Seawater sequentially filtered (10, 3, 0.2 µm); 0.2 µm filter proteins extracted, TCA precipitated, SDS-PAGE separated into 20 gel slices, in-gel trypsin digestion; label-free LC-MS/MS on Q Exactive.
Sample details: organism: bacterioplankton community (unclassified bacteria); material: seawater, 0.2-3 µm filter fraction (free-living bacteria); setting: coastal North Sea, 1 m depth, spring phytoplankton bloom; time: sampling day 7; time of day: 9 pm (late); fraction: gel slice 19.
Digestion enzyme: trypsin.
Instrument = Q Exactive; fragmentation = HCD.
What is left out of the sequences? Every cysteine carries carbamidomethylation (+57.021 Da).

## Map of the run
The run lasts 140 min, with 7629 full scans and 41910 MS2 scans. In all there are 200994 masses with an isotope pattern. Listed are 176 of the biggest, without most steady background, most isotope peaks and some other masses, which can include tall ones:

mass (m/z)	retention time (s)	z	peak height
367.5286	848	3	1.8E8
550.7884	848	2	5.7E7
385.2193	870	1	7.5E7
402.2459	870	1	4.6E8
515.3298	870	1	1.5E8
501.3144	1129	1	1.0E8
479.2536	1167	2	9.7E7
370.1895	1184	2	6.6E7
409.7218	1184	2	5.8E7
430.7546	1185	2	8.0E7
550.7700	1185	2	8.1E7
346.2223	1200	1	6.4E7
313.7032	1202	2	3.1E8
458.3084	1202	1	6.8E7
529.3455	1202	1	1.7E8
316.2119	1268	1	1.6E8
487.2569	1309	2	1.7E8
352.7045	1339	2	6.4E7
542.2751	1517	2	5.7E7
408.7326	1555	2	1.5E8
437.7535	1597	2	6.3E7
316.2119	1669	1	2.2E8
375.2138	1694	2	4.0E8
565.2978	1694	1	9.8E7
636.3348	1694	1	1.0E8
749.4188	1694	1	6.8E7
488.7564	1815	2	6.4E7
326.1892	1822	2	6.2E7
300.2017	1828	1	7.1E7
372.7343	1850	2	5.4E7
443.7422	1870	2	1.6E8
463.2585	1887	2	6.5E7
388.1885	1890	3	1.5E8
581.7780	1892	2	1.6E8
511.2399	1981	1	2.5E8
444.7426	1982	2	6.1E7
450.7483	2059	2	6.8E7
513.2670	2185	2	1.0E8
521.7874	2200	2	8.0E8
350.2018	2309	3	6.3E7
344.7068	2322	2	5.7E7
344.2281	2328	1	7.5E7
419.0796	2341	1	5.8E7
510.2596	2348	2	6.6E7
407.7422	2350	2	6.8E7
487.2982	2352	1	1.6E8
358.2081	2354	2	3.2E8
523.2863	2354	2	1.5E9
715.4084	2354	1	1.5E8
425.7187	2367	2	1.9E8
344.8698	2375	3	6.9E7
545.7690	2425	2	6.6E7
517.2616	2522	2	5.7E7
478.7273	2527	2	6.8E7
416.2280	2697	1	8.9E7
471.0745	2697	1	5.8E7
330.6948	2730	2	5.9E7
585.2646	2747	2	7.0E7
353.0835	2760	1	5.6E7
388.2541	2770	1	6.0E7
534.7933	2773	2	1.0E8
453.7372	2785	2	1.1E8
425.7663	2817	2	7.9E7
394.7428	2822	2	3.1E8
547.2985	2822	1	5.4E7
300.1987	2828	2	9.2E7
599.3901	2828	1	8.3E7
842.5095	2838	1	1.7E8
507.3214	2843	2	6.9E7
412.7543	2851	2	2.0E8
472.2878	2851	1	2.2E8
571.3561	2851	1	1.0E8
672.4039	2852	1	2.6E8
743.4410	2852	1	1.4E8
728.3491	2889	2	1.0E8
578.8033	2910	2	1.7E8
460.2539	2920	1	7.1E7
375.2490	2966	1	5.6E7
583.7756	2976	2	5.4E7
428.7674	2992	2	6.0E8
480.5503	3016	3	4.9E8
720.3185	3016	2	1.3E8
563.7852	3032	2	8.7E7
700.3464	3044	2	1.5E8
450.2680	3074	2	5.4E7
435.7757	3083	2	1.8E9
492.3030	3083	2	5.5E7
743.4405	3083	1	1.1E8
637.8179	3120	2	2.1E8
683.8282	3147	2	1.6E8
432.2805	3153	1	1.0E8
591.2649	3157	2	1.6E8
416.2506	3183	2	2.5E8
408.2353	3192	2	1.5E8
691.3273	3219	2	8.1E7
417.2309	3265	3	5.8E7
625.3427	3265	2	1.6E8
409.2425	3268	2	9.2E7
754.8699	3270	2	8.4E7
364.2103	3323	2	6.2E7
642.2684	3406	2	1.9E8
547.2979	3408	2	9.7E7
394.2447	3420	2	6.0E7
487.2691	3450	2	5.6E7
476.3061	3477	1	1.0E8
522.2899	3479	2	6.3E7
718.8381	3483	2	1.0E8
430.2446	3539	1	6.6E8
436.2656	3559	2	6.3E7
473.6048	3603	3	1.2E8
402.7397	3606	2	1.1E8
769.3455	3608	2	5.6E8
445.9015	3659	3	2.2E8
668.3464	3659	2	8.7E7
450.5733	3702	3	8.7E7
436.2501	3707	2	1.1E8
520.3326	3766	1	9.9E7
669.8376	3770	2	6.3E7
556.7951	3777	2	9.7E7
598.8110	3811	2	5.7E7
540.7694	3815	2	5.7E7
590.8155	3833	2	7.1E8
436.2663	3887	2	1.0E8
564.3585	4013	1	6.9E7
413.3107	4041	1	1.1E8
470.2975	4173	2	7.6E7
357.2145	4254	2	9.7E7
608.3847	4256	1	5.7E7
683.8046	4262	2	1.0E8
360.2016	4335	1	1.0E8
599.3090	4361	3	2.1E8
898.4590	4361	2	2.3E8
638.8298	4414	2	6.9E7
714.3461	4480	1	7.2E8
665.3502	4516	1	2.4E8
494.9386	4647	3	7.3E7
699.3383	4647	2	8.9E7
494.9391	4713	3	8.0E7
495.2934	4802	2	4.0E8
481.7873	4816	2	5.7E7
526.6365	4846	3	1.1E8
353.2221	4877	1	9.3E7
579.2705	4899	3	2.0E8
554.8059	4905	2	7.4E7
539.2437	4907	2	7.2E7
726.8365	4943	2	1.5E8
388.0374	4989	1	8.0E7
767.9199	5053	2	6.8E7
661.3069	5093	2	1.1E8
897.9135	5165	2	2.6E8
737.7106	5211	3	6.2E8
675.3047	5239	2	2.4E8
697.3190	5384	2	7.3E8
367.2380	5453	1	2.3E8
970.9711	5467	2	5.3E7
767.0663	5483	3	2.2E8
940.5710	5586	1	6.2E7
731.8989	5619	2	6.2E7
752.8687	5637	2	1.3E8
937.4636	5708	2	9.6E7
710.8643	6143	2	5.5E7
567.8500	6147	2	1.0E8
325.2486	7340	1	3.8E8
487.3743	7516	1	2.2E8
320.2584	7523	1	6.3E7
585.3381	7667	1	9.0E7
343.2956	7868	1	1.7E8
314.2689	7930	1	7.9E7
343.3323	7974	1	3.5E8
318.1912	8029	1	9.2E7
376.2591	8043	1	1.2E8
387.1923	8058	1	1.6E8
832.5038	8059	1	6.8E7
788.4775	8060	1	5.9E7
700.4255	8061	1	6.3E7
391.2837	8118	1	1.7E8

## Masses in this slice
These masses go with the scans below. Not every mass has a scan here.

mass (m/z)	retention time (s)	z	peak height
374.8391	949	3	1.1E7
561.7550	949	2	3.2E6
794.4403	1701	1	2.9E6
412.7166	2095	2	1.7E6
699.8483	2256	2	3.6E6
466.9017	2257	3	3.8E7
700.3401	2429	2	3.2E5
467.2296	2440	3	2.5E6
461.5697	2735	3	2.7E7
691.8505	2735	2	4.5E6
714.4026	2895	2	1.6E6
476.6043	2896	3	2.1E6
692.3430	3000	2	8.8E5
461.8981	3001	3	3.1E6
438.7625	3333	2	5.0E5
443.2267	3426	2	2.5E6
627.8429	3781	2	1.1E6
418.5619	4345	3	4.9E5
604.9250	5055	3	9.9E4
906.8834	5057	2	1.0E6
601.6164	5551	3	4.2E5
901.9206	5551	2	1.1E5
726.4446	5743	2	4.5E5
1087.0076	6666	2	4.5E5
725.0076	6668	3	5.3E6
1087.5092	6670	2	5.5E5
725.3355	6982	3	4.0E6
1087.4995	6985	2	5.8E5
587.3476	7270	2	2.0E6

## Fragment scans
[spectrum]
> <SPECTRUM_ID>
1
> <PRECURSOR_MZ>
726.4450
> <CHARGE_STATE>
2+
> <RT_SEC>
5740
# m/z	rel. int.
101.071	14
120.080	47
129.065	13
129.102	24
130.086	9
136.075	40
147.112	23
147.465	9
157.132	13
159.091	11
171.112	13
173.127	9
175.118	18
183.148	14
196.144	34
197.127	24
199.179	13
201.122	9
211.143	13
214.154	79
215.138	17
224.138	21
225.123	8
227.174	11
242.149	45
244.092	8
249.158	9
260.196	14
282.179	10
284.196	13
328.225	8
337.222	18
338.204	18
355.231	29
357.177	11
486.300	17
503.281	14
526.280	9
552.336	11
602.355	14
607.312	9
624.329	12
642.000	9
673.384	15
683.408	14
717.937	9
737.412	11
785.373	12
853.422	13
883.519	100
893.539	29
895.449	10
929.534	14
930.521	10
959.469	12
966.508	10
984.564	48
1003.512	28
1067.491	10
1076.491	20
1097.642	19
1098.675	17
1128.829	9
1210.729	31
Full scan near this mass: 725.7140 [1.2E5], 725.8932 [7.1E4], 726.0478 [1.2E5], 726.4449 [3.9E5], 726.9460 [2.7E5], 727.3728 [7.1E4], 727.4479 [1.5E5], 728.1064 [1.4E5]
Annotated peaks: 147.112 (y1 +K), 260.196 (y2 +I), 503.281 (y4 +NE), 602.355 (y5 +V), 673.384 (y6 +A), 883.519 (y8 +PL), 984.564 (y9 +T), 1097.642 (y10 +L), 1210.729 (y11 +L), 242.149 (b2 +QI), 355.231 (b3 +L), 129.102 (y1-H2O), 130.086 (y1-NH3), 224.138 (b2-H2O), 225.123 (b2-NH3), 337.222 (b3-H2O), 338.204 (b3-NH3), 552.336 (b5-NH3), 101.071 (a1), 214.154 (a2), 717.937 (p-NH3^2), 171.112 (int(AV)), 183.148 (int(PL-CO)), 197.127 (int(LT-H2O)), 199.179 (int(IL-CO)), 211.143 (int(PL)), 215.138 (int(LT)), 227.174 (int(IL)), 244.092 (int(NE)), 282.179 (int(PLA)), 284.196 (int(LAV)), 357.177 (int(NEI)), 624.329 (int(PLAVNE))
Proposed peptide: QILLTPLAVNEIK (99%)

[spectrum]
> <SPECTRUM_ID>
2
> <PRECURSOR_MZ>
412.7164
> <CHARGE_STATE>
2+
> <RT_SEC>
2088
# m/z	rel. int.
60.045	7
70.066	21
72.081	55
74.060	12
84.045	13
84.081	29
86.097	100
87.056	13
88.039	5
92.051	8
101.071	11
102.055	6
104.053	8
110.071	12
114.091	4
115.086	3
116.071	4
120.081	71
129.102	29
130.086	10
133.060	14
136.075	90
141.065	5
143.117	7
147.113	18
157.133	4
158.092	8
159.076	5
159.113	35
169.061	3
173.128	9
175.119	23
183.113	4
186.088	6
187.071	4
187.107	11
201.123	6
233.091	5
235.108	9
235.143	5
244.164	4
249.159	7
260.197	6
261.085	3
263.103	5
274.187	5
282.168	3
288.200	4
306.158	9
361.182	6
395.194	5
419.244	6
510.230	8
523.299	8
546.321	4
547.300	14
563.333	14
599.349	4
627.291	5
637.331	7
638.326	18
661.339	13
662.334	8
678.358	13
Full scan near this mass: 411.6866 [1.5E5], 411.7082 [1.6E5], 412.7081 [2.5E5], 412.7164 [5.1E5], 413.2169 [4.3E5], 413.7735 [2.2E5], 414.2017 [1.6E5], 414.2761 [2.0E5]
Annotated peaks: none made
Proposed peptide: no reliable match

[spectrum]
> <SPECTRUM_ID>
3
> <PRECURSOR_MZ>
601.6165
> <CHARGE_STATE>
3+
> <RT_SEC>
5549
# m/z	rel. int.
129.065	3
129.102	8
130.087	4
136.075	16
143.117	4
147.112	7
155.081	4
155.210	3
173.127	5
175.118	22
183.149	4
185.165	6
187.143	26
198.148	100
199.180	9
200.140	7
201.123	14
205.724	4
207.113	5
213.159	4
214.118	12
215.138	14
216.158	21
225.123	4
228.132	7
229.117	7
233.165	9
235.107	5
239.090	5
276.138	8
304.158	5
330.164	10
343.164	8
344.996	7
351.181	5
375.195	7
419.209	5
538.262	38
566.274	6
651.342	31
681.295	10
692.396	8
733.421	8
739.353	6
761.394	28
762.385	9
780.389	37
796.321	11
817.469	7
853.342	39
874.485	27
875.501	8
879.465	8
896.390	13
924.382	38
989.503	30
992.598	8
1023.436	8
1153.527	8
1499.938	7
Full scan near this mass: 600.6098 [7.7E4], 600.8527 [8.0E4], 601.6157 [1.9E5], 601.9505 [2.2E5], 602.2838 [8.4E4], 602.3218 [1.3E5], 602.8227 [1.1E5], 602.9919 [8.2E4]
Annotated peaks: 175.118 (y1 +R), 304.158 (y2 +E), 375.195 (y3 +A), 538.262 (y4 +Y), 651.342 (y5 +L), 780.389 (y6 +E), 879.465 (y7 +V), 419.209 (b3 +RFD), 566.274 (b4 +F), 681.295 (b5 +D), 796.321 (b6 +D), 853.342 (b7 +G), 924.382 (b8 +A), 1023.436 (b9 +V), 762.385 (y6-H2O), 989.503 (y9-H2O), 896.390 (a8), 129.065 (int(GA)), 201.123 (int(VE-CO)), 207.113 (int(YA-CO)), 228.132 (int(GAV)), 229.117 (int(VE)), 235.107 (int(YA)), 136.075 (imm(Y))
Proposed peptide: RFDFDDGAVELYAER (99%)

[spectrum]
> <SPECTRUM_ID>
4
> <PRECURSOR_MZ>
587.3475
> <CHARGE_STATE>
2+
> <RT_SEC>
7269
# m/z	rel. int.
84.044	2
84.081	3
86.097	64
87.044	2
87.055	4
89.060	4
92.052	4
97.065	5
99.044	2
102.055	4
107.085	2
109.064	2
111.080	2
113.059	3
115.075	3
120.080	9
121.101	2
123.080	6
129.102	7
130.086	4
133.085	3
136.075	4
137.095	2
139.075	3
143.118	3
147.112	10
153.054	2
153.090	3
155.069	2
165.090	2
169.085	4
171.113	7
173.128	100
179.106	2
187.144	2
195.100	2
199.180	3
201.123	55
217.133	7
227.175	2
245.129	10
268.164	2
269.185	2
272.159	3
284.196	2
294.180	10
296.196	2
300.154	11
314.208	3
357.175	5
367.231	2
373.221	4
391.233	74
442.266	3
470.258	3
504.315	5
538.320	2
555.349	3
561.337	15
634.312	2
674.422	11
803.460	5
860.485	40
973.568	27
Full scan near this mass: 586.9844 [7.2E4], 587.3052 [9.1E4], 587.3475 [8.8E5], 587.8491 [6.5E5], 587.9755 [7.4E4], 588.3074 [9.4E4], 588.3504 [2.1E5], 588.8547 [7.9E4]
Annotated peaks: 147.112 (y1 +K), 294.180 (y2 +F), 391.233 (y3 +P), 504.315 (y4 +L), 561.337 (y5 +G), 674.422 (y6 +L), 803.460 (y7 +E), 860.485 (y8 +G), 973.568 (y9 +L), 201.123 (b2 +SL), 314.208 (b3 +L), 129.102 (y1-H2O), 130.086 (y1-NH3), 373.221 (y3-H2O), 296.196 (b3-H2O), 173.128 (a2), 143.118 (int(LG-CO)), 171.113 (int(LG)), 199.180 (int(LL-CO)), 217.133 (int(PF-CO)), 227.175 (int(LL)), 245.129 (int(PF)), 268.164 (int(GLP)), 284.196 (int(LLG)), 300.154 (int(LGE)), 357.175 (int(GELG)), 84.044 (imm(E-H2O)), 84.081 (imm(K-NH3)), 86.097 (imm(L/I)), 102.055 (imm(E)), 120.080 (imm(F))
Proposed peptide: SLLGELGLPFK (99%)

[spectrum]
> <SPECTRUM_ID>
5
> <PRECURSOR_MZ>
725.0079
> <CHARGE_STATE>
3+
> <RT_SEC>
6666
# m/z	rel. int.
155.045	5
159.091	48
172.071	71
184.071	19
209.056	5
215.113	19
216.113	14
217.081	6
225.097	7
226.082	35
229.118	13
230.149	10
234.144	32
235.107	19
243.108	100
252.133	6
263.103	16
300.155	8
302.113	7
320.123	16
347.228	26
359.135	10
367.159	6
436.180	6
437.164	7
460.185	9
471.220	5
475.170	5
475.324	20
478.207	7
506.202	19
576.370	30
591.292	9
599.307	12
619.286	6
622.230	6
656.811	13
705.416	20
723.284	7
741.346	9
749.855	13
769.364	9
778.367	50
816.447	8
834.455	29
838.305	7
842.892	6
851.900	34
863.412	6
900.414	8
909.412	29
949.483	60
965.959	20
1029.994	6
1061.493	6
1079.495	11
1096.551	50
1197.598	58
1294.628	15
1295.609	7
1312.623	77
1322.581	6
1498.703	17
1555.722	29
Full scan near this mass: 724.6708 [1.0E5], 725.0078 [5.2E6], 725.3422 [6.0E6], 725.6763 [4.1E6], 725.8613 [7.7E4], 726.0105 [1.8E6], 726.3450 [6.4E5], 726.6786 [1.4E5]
Annotated peaks: 234.144 (y2 +SK), 347.228 (y3 +L), 475.324 (y4 +K), 576.370 (y5 +T), 705.416 (y6 +E), 834.455 (y7 +E), 949.483 (y8 +D), 1096.551 (y9 +F), 1197.598 (y10 +T), 599.307 (y10^2), 1312.623 (y11 +D), 656.811 (y11^2), 1498.703 (y12 +W), 749.855 (y12^2), 1555.722 (y13 +G), 778.367 (y13^2), 851.900 (y14^2 +F), 909.412 (y15^2 +D), 965.959 (y16^2 +L), 1029.994 (y18^2 +GA), 172.071 (b2 +NG), 243.108 (b3 +A), 471.220 (b5 +LD), 816.447 (y7-H2O), 1295.609 (y11-NH3), 741.346 (y12-NH3^2), 769.364 (y13-H2O^2), 842.892 (y14-H2O^2), 900.414 (y15-H2O^2), 155.045 (b2-NH3), 225.097 (b3-H2O), 226.082 (b3-NH3), 215.113 (a3), 217.081 (int(DT)), 229.118 (int(LD)), 230.149 (int(TK)), 235.107 (int(DF-CO)), 263.103 (int(DF)), 300.155 (int(ALD)), 302.113 (int(WD)), 320.123 (int(DFG)), 359.135 (int(GWD)), 460.185 (int(GWDT)), 475.170 (int(DEET)), 506.202 (int(DFGW)), 159.091 (imm(W))
Proposed peptide: NGALDFGWDTFDEETKLSK (99%)

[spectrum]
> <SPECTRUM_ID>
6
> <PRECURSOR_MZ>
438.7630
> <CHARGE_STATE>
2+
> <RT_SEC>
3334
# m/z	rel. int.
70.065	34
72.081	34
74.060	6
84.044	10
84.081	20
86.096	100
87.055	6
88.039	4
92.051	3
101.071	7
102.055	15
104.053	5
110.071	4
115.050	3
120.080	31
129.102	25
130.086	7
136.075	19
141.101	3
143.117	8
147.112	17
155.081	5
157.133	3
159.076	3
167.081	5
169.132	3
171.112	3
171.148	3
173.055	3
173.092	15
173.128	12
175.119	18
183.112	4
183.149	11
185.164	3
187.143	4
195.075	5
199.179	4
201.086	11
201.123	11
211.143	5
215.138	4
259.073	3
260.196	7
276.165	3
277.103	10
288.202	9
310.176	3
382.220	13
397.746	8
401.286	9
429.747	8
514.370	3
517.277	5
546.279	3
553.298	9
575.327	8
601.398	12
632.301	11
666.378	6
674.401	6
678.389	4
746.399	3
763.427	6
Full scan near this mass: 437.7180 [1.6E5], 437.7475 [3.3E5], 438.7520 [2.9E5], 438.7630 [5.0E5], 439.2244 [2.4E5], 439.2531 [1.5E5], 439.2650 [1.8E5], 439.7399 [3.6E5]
Annotated peaks: none made
Proposed peptide: not identified

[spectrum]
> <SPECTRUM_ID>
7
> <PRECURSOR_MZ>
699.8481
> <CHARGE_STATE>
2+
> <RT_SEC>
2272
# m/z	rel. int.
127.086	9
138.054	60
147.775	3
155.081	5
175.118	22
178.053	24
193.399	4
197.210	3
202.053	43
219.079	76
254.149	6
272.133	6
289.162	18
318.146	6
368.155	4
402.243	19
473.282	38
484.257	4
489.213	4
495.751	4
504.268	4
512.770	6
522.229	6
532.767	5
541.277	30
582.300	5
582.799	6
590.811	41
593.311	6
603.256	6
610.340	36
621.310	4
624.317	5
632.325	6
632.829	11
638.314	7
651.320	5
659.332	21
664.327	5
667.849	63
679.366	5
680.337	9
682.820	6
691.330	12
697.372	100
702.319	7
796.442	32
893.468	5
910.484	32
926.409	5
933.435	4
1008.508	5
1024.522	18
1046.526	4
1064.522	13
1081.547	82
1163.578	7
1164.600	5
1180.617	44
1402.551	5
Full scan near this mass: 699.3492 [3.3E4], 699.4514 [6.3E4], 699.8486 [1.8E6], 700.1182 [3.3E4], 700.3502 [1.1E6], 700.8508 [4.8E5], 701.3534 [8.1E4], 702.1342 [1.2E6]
Annotated peaks: 175.118 (y1 +R), 289.162 (y2 +N), 402.243 (y3 +L), 473.282 (y4 +A), 610.340 (y5 +H), 697.372 (y6 +S), 796.442 (y7 +V), 910.484 (y8 +N), 1024.522 (y9 +N), 512.770 (y9^2), 1081.547 (y10 +G), 541.277 (y10^2), 1180.617 (y11 +V), 590.811 (y11^2), 664.327 (y12^2 +M[+15.9949]), 219.079 (b2 +AM[+15.9949]), 318.146 (b3 +V), 489.213 (b5 +GN), 603.256 (b6 +N), 702.319 (b7 +V), 926.409 (b9 +SH), 272.133 (y2-NH3), 593.311 (y5-NH3), 679.366 (y6-H2O), 680.337 (y6-NH3), 1064.522 (y10-NH3), 532.767 (y10-NH3^2), 1163.578 (y11-NH3), 582.300 (y11-NH3^2), 632.325 (y12-CH4SO^2), 155.081 (b2-CH4SO), 254.149 (b3-CH4SO), 667.849 (p-CH4SO^2), 691.330 (p-NH3^2), 582.799 (y11-NH3^2 M+1)
Proposed peptide: AM[+15.9949]VGNNVSHALNR (99%)

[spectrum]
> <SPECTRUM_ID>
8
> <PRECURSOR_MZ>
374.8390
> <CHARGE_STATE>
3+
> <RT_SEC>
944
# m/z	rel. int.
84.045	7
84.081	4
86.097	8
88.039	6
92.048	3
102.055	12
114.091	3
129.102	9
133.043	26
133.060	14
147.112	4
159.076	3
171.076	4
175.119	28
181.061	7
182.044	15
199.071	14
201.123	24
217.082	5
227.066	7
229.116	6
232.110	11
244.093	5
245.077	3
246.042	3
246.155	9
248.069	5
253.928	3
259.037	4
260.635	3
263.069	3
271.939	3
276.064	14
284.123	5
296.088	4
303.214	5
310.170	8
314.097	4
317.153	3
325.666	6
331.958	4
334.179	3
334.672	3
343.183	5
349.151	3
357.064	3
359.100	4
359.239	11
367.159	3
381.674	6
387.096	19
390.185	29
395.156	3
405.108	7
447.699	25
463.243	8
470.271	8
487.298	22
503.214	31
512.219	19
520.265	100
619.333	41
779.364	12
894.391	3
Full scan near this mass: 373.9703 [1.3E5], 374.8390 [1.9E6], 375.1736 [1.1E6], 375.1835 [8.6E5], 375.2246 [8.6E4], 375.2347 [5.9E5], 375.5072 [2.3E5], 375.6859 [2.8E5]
Annotated peaks: 175.119 (y1 +R), 303.214 (y2 +K), 463.243 (y3 +C), 520.265 (y4 +G), 260.635 (y4^2), 619.333 (y5 +V), 310.170 (y5^2), 779.364 (y6 +C), 390.185 (y6^2), 894.391 (y7 +D), 447.699 (y7^2), 512.219 (y8^2 +E), 229.116 (b2 +VE), 381.674 (y6-NH3^2), 503.214 (y8-H2O^2), 201.123 (a2), 217.082 (int(ED-CO)), 227.066 (int(ED-H2O)), 245.077 (int(ED)), 248.069 (int(DC-CO)), 276.064 (int(DC)), 387.096 (int(EDC-H2O)), 405.108 (int(EDC)), 84.045 (imm(E-H2O)), 84.081 (imm(K-NH3)), 88.039 (imm(D)), 102.055 (imm(E)), 133.043 (imm(C(cam)))
Proposed peptide: VEDCVGCKR (99%)

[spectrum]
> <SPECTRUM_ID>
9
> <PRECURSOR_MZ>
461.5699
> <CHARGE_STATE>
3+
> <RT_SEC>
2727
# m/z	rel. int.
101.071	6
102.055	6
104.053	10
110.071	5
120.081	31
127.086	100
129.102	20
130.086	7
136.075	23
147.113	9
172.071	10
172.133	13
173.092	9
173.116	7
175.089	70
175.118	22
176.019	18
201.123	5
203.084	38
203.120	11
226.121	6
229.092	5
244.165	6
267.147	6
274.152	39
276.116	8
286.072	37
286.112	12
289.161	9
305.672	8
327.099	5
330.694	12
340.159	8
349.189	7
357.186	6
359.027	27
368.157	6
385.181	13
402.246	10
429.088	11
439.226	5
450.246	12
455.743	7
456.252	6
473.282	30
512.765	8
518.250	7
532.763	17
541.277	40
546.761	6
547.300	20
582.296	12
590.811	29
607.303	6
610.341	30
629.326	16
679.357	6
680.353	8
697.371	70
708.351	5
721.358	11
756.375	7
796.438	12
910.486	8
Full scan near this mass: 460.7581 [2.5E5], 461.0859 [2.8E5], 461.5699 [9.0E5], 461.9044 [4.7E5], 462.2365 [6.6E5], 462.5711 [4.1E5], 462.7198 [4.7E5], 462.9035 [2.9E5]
Compared with scan 7, the neutral mass is about 15.99 Da lighter. Recurring here: scan 7's y4, y5, y6, y7, y8, y9^2, y10^2 and y11^2. Shifted by that mass: that scan's b2 to 203.084.
Annotated peaks: 175.118 (y1 +R), 289.161 (y2 +N), 402.246 (y3 +L), 473.282 (y4 +A), 610.341 (y5 +H), 305.672 (y5^2), 697.371 (y6 +S), 349.189 (y6^2), 796.438 (y7 +V), 910.486 (y8 +N), 455.743 (y8^2), 512.765 (y9^2 +N), 541.277 (y10^2 +G), 590.811 (y11^2 +V), 203.084 (b2 +AM), 456.252 (y4-NH3), 679.357 (y6-H2O), 532.763 (y10-NH3^2), 582.296 (y11-NH3^2), 175.089 (a2), 172.071 (int(GN)), 229.092 (int(NN)), 286.112 (int(GNN)), 385.181 (int(VGNN)), 104.053 (imm(M)), 110.071 (imm(H))
Proposed peptide: AMVGNNVSHALNR (99%)

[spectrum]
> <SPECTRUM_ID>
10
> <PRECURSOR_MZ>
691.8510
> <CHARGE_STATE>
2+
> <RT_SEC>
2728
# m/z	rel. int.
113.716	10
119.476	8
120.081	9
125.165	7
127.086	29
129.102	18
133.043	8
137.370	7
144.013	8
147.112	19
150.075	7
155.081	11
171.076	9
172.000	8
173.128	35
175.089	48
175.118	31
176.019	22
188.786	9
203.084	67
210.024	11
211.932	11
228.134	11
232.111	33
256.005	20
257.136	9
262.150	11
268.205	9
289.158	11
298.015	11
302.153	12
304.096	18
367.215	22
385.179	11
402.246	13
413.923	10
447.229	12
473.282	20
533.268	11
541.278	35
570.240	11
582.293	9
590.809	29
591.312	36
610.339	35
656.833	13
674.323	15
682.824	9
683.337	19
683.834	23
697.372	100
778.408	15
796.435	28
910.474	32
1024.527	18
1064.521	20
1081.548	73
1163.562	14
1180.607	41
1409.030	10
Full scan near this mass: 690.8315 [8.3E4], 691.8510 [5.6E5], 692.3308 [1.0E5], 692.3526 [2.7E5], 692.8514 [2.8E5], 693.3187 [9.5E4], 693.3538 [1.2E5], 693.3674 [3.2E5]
Same neutral mass as scan 9, in a different charge state and at about the same time. The peaks in common include that scan's y3, y4, y5, y6, y7, y8, y10^2 and y11^2.
Annotated peaks: 175.118 (y1 +R), 289.158 (y2 +N), 402.246 (y3 +L), 473.282 (y4 +A), 610.339 (y5 +H), 697.372 (y6 +S), 796.435 (y7 +V), 910.474 (y8 +N), 1024.527 (y9 +N), 1081.548 (y10 +G), 541.278 (y10^2), 1180.607 (y11 +V), 590.809 (y11^2), 203.084 (b2 +AM), 302.153 (b3 +V), 447.229 (y8-NH3^2), 1064.521 (y10-NH3), 582.293 (y11-NH3^2), 570.240 (b6-NH3), 175.089 (a2), 683.337 (p-NH3^2), 228.134 (int(LN)), 385.179 (int(VGNN)), 591.312 (y11^2 M+1), 683.834 (p-NH3^2 M+1)
Proposed peptide: AMVGNNVSHALNR (99%)

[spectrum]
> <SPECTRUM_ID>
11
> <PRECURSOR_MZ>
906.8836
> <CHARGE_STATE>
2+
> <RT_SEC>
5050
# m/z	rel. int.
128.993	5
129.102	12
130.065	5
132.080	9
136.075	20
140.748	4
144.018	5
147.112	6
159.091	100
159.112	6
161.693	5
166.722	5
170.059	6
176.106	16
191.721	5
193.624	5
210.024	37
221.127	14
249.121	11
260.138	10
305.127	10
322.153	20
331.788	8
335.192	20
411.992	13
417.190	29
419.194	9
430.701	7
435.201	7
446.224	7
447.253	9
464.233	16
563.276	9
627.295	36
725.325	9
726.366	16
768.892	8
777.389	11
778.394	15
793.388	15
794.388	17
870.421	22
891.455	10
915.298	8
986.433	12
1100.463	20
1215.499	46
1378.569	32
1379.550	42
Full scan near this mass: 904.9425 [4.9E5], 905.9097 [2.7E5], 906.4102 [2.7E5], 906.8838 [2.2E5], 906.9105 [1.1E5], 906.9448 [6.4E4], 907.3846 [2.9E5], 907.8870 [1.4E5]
Annotated peaks: 147.112 (y1 +K), 335.192 (y3 +TS), 464.233 (y4 +E), 627.295 (y5 +Y), 726.366 (y6 +V), 870.421 (y8 +GS), 1100.463 (y10 +DD), 1215.499 (y11 +D), 1378.569 (y12 +Y), 249.121 (b2 +FT), 435.201 (b3 +W), 129.102 (y1-H2O), 446.224 (y4-H2O), 417.190 (b3-H2O), 221.127 (a2), 136.075 (imm(Y)), 159.091 (imm(W))
Proposed peptide: FTWYDDDGSVYETSK (99%)

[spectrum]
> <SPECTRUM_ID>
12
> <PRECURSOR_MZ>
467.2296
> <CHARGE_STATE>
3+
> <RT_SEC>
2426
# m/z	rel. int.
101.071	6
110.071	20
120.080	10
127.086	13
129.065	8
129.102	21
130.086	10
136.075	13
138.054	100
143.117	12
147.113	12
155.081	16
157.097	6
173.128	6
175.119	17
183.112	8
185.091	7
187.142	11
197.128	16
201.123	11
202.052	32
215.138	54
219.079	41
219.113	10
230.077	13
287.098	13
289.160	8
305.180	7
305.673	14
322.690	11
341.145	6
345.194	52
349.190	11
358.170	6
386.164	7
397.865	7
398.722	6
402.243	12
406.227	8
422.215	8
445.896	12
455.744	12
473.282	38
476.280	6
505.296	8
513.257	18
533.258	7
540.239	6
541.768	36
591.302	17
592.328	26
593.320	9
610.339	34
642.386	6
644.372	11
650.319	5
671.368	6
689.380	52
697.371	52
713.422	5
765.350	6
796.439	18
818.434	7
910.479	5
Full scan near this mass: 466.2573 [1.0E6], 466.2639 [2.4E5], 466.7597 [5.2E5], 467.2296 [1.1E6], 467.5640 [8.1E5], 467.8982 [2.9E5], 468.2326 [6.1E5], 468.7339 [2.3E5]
Relative to scan 7, the neutral mass is about 0.99 Da heavier. Recurring here: scan 7's y1, y2, y3, y4, y5, y6, y7 and y8. Shifted by that mass, divided by the ion's charge: scan 7's y9^2 to 513.257, y10^2 to 541.768, y11^2 to 591.302.
Annotated peaks: 175.119 (y1 +R), 289.160 (y2 +N), 402.243 (y3 +L), 473.282 (y4 +A), 610.339 (y5 +H), 305.673 (y5^2), 697.371 (y6 +S), 349.190 (y6^2), 796.439 (y7 +V), 398.722 (y7^2), 910.479 (y8 +N), 455.744 (y8^2), 513.257 (y9^2 +N[+0.9840]), 541.768 (y10^2 +G), 591.302 (y11^2 +V), 219.079 (b2 +AM[+15.9949]), 533.258 (y10-NH3^2), 155.081 (b2-CH4SO), 540.239 (b6-CH4SO), 445.896 (p-CH4SO^3), 287.098 (int(GN[+0.9840]N)), 386.164 (int(VGN[+0.9840]N)), 110.071 (imm(H))
Proposed peptide: AM[+15.9949]VGN[+0.9840]NVSHALNR (98%)

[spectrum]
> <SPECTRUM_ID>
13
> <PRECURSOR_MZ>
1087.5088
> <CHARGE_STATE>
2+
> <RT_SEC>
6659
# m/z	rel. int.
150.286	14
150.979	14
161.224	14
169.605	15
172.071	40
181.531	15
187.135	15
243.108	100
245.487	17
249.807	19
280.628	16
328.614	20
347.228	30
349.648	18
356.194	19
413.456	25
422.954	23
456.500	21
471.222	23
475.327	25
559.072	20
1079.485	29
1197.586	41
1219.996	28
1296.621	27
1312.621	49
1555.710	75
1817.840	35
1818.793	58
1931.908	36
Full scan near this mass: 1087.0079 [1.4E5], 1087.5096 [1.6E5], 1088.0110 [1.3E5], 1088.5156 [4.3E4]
Annotated peaks: 347.228 (y3 +LSK), 475.327 (y4 +K), 1197.586 (y10), 1312.621 (y11 +D), 1555.710 (y13 +GW), 1817.840 (y15 +DF), 172.071 (b2 +NG), 243.108 (b3 +A), 356.194 (b4 +L), 471.222 (b5 +D)
Proposed peptide: NGALDFGWDTFDEETKLSK isolated at M+1 (99%)

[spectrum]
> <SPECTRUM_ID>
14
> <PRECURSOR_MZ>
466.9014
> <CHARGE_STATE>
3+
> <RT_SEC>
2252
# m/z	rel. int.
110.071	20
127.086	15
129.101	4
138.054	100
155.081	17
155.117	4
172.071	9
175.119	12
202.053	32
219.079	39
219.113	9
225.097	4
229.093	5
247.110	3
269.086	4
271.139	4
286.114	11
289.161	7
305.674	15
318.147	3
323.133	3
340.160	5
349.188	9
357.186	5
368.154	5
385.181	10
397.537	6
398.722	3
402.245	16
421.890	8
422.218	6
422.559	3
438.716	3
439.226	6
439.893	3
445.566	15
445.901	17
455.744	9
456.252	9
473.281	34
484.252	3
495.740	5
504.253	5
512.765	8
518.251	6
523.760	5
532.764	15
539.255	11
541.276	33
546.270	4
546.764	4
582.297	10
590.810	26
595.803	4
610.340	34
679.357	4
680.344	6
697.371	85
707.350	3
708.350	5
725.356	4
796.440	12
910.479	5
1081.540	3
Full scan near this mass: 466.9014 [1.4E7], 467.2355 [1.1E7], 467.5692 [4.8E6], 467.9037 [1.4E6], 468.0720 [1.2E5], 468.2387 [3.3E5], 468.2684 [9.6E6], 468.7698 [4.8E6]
The same neutral mass as scan 7, at another charge and at about the same time. Shared peaks include scan 7's y5, y6, y7, y8, y9^2, y10, y10^2 and y11^2.
Annotated peaks: 175.119 (y1 +R), 289.161 (y2 +N), 402.245 (y3 +L), 473.281 (y4 +A), 610.340 (y5 +H), 305.674 (y5^2), 697.371 (y6 +S), 349.188 (y6^2), 796.440 (y7 +V), 398.722 (y7^2), 910.479 (y8 +N), 455.744 (y8^2), 512.765 (y9^2 +N), 1081.540 (y10 +G), 541.276 (y10^2), 590.810 (y11^2 +V), 219.079 (b2 +AM[+15.9949]), 318.147 (b3 +V), 456.252 (y4-NH3), 679.357 (y6-H2O), 680.344 (y6-NH3), 504.253 (y9-NH3^2), 532.764 (y10-NH3^2), 582.297 (y11-NH3^2), 155.081 (b2-CH4SO), 539.255 (b6-CH4SO), 725.356 (b8-CH4SO), 546.764 (b11-H2O^2), 445.566 (p-CH4SO^3), 172.071 (int(GN)), 219.113 (int(M[+15.9949]V-CO)), 225.097 (int(SH)), 229.093 (int(NN)), 247.110 (int(M[+15.9949]V)), 271.139 (int(VGN)), 286.114 (int(GNN)), 385.181 (int(VGNN)), 110.071 (imm(H)), 445.901 (p-CH4SO^3 M+1)
Proposed peptide: AM[+15.9949]VGNNVSHALNR (99%)

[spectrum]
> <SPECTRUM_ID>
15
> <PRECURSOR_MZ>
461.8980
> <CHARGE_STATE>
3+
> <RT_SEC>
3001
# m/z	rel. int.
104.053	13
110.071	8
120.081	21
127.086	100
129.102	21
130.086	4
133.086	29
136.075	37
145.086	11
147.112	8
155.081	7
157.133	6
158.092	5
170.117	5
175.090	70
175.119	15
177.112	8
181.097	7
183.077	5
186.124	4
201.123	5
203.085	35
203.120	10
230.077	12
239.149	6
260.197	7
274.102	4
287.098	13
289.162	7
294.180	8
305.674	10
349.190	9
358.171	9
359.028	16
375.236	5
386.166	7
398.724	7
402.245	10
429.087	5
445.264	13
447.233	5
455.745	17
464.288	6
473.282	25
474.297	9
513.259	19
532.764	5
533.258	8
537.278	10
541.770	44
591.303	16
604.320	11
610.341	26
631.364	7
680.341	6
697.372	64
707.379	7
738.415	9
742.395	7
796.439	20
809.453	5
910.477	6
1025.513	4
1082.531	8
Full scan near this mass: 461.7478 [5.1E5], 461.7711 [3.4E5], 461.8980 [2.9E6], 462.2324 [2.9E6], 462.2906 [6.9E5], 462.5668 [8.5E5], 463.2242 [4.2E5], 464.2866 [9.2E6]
Compared with scan 9, this peptide measures about 0.98 Da heavier. Shared peaks include scan 9's y4, y5, y5^2, y6, y6^2, y7, y8 and y8^2. Shifted by that mass, divided by the ion's charge: scan 9's y9^2 to 513.259, y10^2 to 541.770, y11^2 to 591.303.
Annotated peaks: 175.119 (y1 +R), 289.162 (y2 +N), 145.086 (y2^2), 402.245 (y3 +L), 473.282 (y4 +A), 610.341 (y5 +H), 305.674 (y5^2), 697.372 (y6 +S), 349.190 (y6^2), 796.439 (y7 +V), 398.724 (y7^2), 910.477 (y8 +N), 455.745 (y8^2), 1025.513 (y9 +N[+0.9840]), 513.259 (y9^2), 1082.531 (y10 +G), 541.770 (y10^2), 591.303 (y11^2 +V), 203.085 (b2 +AM), 158.092 (y1-NH3), 680.341 (y6-NH3), 447.233 (y8-NH3^2), 532.764 (y10-H2O^2), 533.258 (y10-NH3^2), 175.090 (a2), 230.077 (int(N[+0.9840]N)), 287.098 (int(GN[+0.9840]N)), 386.166 (int(VGN[+0.9840]N)), 104.053 (imm(M)), 110.071 (imm(H))
Proposed peptide: AMVGN[+0.9840]NVSHALNR (98%)

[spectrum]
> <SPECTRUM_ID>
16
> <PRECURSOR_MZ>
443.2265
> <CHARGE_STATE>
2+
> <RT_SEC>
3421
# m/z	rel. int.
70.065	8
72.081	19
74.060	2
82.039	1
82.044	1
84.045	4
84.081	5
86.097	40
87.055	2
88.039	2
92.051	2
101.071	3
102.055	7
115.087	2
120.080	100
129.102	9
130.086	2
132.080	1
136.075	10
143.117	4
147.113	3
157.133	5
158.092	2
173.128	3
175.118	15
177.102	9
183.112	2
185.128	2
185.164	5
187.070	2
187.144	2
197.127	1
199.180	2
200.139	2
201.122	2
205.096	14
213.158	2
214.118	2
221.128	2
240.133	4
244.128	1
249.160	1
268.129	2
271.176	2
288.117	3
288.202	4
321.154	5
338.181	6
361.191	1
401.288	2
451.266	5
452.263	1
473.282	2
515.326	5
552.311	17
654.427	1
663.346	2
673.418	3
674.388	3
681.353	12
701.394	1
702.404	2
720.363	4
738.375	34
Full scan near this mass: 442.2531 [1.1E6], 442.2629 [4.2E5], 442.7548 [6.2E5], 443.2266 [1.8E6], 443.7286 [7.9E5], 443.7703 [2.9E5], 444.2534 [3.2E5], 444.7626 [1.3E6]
Annotated peaks: 175.118 (y1 +R), 338.181 (y2 +Y), 451.266 (y3 +L), 552.311 (y4 +T), 681.353 (y5 +E), 738.375 (y6 +G), 205.096 (b2 +FG), 158.092 (y1-NH3), 321.154 (y2-NH3), 663.346 (y5-H2O), 720.363 (y6-H2O), 177.102 (a2), 187.070 (int(GE)), 288.117 (int(GET)), 74.060 (imm(T)), 84.045 (imm(E-H2O)), 86.097 (imm(L/I)), 102.055 (imm(E)), 120.080 (imm(F)), 136.075 (imm(Y))
Proposed peptide: FGETLYR (95%)

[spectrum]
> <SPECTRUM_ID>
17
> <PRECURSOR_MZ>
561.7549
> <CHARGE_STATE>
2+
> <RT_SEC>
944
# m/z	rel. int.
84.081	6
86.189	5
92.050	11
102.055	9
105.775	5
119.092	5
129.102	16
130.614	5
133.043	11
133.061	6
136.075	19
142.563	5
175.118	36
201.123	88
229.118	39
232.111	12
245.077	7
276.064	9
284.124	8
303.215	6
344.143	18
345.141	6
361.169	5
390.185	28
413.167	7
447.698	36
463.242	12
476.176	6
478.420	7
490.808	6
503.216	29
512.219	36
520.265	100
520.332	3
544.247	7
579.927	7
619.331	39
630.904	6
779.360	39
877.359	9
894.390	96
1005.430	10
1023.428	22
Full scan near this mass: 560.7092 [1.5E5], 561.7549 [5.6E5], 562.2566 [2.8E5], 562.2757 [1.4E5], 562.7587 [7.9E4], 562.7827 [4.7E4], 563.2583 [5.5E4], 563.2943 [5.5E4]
Same neutral mass as scan 8, at another charge and at about the same time. Shared peaks include that scan's y3, y4, y5, y6, y6^2, y7, y7^2 and y8^2.
Annotated peaks: 175.118 (y1 +R), 303.215 (y2 +K), 463.242 (y3 +C), 520.265 (y4 +G), 619.331 (y5 +V), 779.360 (y6 +C), 390.185 (y6^2), 894.390 (y7 +D), 447.698 (y7^2), 1023.428 (y8 +E), 512.219 (y8^2), 229.118 (b2 +VE), 344.143 (b3 +D), 877.359 (y7-NH3), 1005.430 (y8-H2O), 503.216 (y8-H2O^2), 201.123 (a2), 245.077 (int(ED)), 276.064 (int(DC)), 84.081 (imm(K-NH3)), 102.055 (imm(E)), 133.043 (imm(C(cam)))
Proposed peptide: VEDCVGCKR (99%)

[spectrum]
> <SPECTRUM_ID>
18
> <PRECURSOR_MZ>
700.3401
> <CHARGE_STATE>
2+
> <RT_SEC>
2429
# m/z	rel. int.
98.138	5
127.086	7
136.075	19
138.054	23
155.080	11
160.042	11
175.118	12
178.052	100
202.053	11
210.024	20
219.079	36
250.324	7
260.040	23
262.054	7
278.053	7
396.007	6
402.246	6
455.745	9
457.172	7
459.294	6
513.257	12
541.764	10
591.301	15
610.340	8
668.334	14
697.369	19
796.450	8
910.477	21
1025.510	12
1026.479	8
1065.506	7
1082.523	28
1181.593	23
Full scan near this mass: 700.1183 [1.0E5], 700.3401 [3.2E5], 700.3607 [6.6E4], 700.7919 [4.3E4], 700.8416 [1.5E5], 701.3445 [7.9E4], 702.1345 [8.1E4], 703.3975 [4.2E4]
The same neutral mass as scan 12, at another charge and at about the same time. The peaks in common include scan 12's y5, y6, y7, y8, y8^2, y9^2, y10^2 and y11^2.
Annotated peaks: 175.118 (y1 +R), 402.246 (y3 +LN), 610.340 (y5 +HA), 697.369 (y6 +S), 796.450 (y7 +V), 910.477 (y8 +N), 455.745 (y8^2), 1025.510 (y9 +N[+0.9840]), 513.257 (y9^2), 1082.523 (y10 +G), 541.764 (y10^2), 1181.593 (y11 +V), 591.301 (y11^2), 219.079 (b2 +AM[+15.9949]), 1065.506 (y10-NH3), 155.080 (b2-CH4SO), 668.334 (p-CH4SO^2)
Proposed peptide: AM[+15.9949]VGN[+0.9840]NVSHALNR (98%)

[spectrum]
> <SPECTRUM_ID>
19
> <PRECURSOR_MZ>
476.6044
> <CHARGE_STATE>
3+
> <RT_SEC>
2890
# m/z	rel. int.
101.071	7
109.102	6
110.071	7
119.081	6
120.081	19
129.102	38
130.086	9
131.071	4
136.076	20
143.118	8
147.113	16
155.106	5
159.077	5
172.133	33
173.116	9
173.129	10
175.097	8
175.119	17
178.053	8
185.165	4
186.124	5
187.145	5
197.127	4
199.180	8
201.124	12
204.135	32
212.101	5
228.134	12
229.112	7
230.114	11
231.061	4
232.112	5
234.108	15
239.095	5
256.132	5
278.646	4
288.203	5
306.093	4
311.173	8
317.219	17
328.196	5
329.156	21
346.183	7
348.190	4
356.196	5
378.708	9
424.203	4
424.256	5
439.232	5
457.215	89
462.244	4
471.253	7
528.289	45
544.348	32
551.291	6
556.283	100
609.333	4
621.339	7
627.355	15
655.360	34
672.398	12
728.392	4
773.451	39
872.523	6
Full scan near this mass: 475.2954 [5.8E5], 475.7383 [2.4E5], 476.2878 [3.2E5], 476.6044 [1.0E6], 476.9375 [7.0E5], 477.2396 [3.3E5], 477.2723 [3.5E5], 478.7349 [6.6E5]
Annotated peaks: 147.113 (y1 +K), 204.135 (y2 +G), 317.219 (y3 +L), 544.348 (y6 +GGI), 672.398 (y7 +Q), 773.451 (y8 +T), 872.523 (y9 +V), 329.156 (b3 +RGD), 457.215 (b4 +Q), 229.112 (b4^2), 556.283 (b5 +V), 278.646 (b5^2), 655.360 (b6 +V), 378.708 (b7^2 +T), 129.102 (y1-H2O), 130.086 (y1-NH3), 186.124 (y2-H2O), 328.196 (y7-NH3^2), 627.355 (y13-H2O^2), 462.244 (b9-H2O^2), 528.289 (a5), 173.129 (int(VT-CO)), 201.124 (int(VT)), 228.134 (int(QV)), 230.114 (int(TQ)), 356.196 (int(QGGI)), 101.071 (imm(Q))
Proposed peptide: RGDQVVTQGGILGK (99%)

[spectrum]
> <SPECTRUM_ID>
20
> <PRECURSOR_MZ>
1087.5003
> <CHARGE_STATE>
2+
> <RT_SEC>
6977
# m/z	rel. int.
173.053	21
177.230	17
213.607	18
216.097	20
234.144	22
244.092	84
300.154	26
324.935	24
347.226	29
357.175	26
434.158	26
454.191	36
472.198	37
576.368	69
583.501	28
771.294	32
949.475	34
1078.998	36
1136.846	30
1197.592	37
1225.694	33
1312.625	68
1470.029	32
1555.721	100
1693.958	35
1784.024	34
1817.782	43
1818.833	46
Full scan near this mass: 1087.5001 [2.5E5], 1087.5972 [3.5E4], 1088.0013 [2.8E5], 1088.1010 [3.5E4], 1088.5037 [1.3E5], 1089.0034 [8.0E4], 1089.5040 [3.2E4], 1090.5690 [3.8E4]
Against scan 5, the neutral mass is about 0.98 Da heavier. Recurring here: that scan's y2, y3, y5, y8, y10, y11 and y13. Shifted by that mass: scan 5's b2 to 173.053, b3 to 244.092, b5 to 472.198.
Annotated peaks: 234.144 (y2 +SK), 347.226 (y3 +L), 576.368 (y5 +TK), 949.475 (y8 +DEE), 1197.592 (y10 +TF), 1312.625 (y11 +D), 1555.721 (y13 +GW), 173.053 (b2 +N[+0.9840]G), 244.092 (b3 +A), 357.175 (b4 +L), 472.198 (b5 +D), 454.191 (b5-H2O), 216.097 (a3), 300.154 (int(ALD))
Proposed peptide: N[+0.9840]GALDFGWDTFDEETKLSK (98%)

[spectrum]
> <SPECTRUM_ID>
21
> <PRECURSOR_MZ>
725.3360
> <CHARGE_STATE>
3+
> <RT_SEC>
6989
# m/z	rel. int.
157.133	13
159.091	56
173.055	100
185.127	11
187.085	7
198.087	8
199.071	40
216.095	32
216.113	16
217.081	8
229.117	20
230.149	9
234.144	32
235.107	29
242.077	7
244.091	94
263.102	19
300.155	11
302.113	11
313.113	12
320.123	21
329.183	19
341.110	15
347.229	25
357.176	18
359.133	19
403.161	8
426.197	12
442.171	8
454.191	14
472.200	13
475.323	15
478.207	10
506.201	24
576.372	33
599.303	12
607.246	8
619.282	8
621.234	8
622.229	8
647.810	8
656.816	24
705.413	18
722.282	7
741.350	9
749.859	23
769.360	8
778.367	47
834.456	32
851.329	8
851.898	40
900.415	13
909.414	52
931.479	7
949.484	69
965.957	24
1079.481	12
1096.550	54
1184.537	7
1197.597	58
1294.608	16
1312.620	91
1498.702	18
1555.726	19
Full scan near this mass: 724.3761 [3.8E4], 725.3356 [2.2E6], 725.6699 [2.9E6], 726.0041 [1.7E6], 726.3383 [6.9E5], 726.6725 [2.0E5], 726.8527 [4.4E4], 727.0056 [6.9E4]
The same neutral mass as scan 20, in a different charge state and at about the same time. The peaks in common include that scan's b5, y2, y3, y5, y8, y10, y11 and y13.
Annotated peaks: 234.144 (y2 +SK), 347.229 (y3 +L), 475.323 (y4 +K), 576.372 (y5 +T), 705.413 (y6 +E), 834.456 (y7 +E), 949.484 (y8 +D), 1096.550 (y9 +F), 1197.597 (y10 +T), 599.303 (y10^2), 1312.620 (y11 +D), 656.816 (y11^2), 1498.702 (y12 +W), 749.859 (y12^2), 1555.726 (y13 +G), 778.367 (y13^2), 851.898 (y14^2 +F), 909.414 (y15^2 +D), 965.957 (y16^2 +L), 173.055 (b2 +N[+0.9840]G), 244.091 (b3 +A), 357.176 (b4 +L), 472.200 (b5 +D), 931.479 (y8-H2O), 1294.608 (y11-H2O), 647.810 (y11-H2O^2), 769.360 (y13-H2O^2), 900.415 (y15-H2O^2), 454.191 (b5-H2O), 216.095 (a3), 329.183 (a4), 157.133 (int(AL-CO)), 185.127 (int(AL)), 199.071 (int(DT-H2O)), 217.081 (int(DT)), 229.117 (int(LD)), 230.149 (int(TK)), 235.107 (int(DF-CO)), 263.102 (int(DF)), 300.155 (int(ALD)), 302.113 (int(WD)), 320.123 (int(DFG)), 359.133 (int(GWD)), 403.161 (int(WDT)), 506.201 (int(DFGW)), 159.091 (imm(W))
Proposed peptide: N[+0.9840]GALDFGWDTFDEETKLSK (95%)

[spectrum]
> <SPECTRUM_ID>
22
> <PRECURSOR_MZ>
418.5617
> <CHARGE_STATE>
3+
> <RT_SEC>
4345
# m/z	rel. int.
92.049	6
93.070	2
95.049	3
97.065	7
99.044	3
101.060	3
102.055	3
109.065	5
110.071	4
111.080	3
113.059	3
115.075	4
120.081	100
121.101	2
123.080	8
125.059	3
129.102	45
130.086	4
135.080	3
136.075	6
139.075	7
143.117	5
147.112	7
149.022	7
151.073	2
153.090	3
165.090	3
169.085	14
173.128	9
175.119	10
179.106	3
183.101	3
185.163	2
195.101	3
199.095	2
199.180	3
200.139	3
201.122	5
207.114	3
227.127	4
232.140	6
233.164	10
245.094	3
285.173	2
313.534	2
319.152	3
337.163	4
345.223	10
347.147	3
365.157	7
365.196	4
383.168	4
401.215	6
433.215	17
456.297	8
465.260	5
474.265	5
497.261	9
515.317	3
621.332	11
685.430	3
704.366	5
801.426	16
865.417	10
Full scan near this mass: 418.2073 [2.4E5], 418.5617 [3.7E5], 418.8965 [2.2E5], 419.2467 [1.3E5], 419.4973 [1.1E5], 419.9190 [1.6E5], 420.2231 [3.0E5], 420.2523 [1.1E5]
Annotated peaks: 175.119 (y1 +R), 232.140 (y2 +G), 345.223 (y3 +L), 474.265 (y4 +E), 621.332 (y5 +F), 865.417 (y7 +PM[+15.9949]), 433.215 (y7^2), 497.261 (y8^2 +K), 704.366 (y6-CH4SO), 801.426 (y7-CH4SO), 401.215 (y7-CH4SO^2), 465.260 (y8-CH4SO^2), 233.164 (a2), 102.055 (imm(E)), 120.081 (imm(F))
Proposed peptide: FLKPM[+15.9949]FELGR (99%)

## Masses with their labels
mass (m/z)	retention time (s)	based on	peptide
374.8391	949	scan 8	VEDCVGCKR
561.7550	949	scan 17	VEDCVGCKR
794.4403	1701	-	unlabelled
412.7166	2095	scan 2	unlabelled
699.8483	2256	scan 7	AM[+15.9949]VGNNVSHALNR
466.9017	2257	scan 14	AM[+15.9949]VGNNVSHALNR
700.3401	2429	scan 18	AM[+15.9949]VGN[+0.9840]NVSHALNR
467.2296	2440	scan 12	AM[+15.9949]VGN[+0.9840]NVSHALNR
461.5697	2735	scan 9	AMVGNNVSHALNR
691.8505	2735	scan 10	AMVGNNVSHALNR
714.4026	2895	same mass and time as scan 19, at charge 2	RGDQVVTQGGILGK
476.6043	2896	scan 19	RGDQVVTQGGILGK
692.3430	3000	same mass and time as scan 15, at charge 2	AMVGN[+0.9840]NVSHALNR
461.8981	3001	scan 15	AMVGN[+0.9840]NVSHALNR
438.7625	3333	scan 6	unlabelled
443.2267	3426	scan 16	FGETLYR
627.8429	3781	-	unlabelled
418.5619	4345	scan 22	FLKPM[+15.9949]FELGR
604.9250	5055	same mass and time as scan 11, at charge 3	FTWYDDDGSVYETSK
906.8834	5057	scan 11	FTWYDDDGSVYETSK
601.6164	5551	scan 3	RFDFDDGAVELYAER
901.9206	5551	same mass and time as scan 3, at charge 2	RFDFDDGAVELYAER
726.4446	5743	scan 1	QILLTPLAVNEIK
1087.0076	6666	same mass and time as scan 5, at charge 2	NGALDFGWDTFDEETKLSK
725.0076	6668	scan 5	NGALDFGWDTFDEETKLSK
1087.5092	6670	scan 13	NGALDFGWDTFDEETKLSK isolated at M+1
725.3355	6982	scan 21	N[+0.9840]GALDFGWDTFDEETKLSK
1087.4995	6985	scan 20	N[+0.9840]GALDFGWDTFDEETKLSK
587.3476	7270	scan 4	SLLGELGLPFK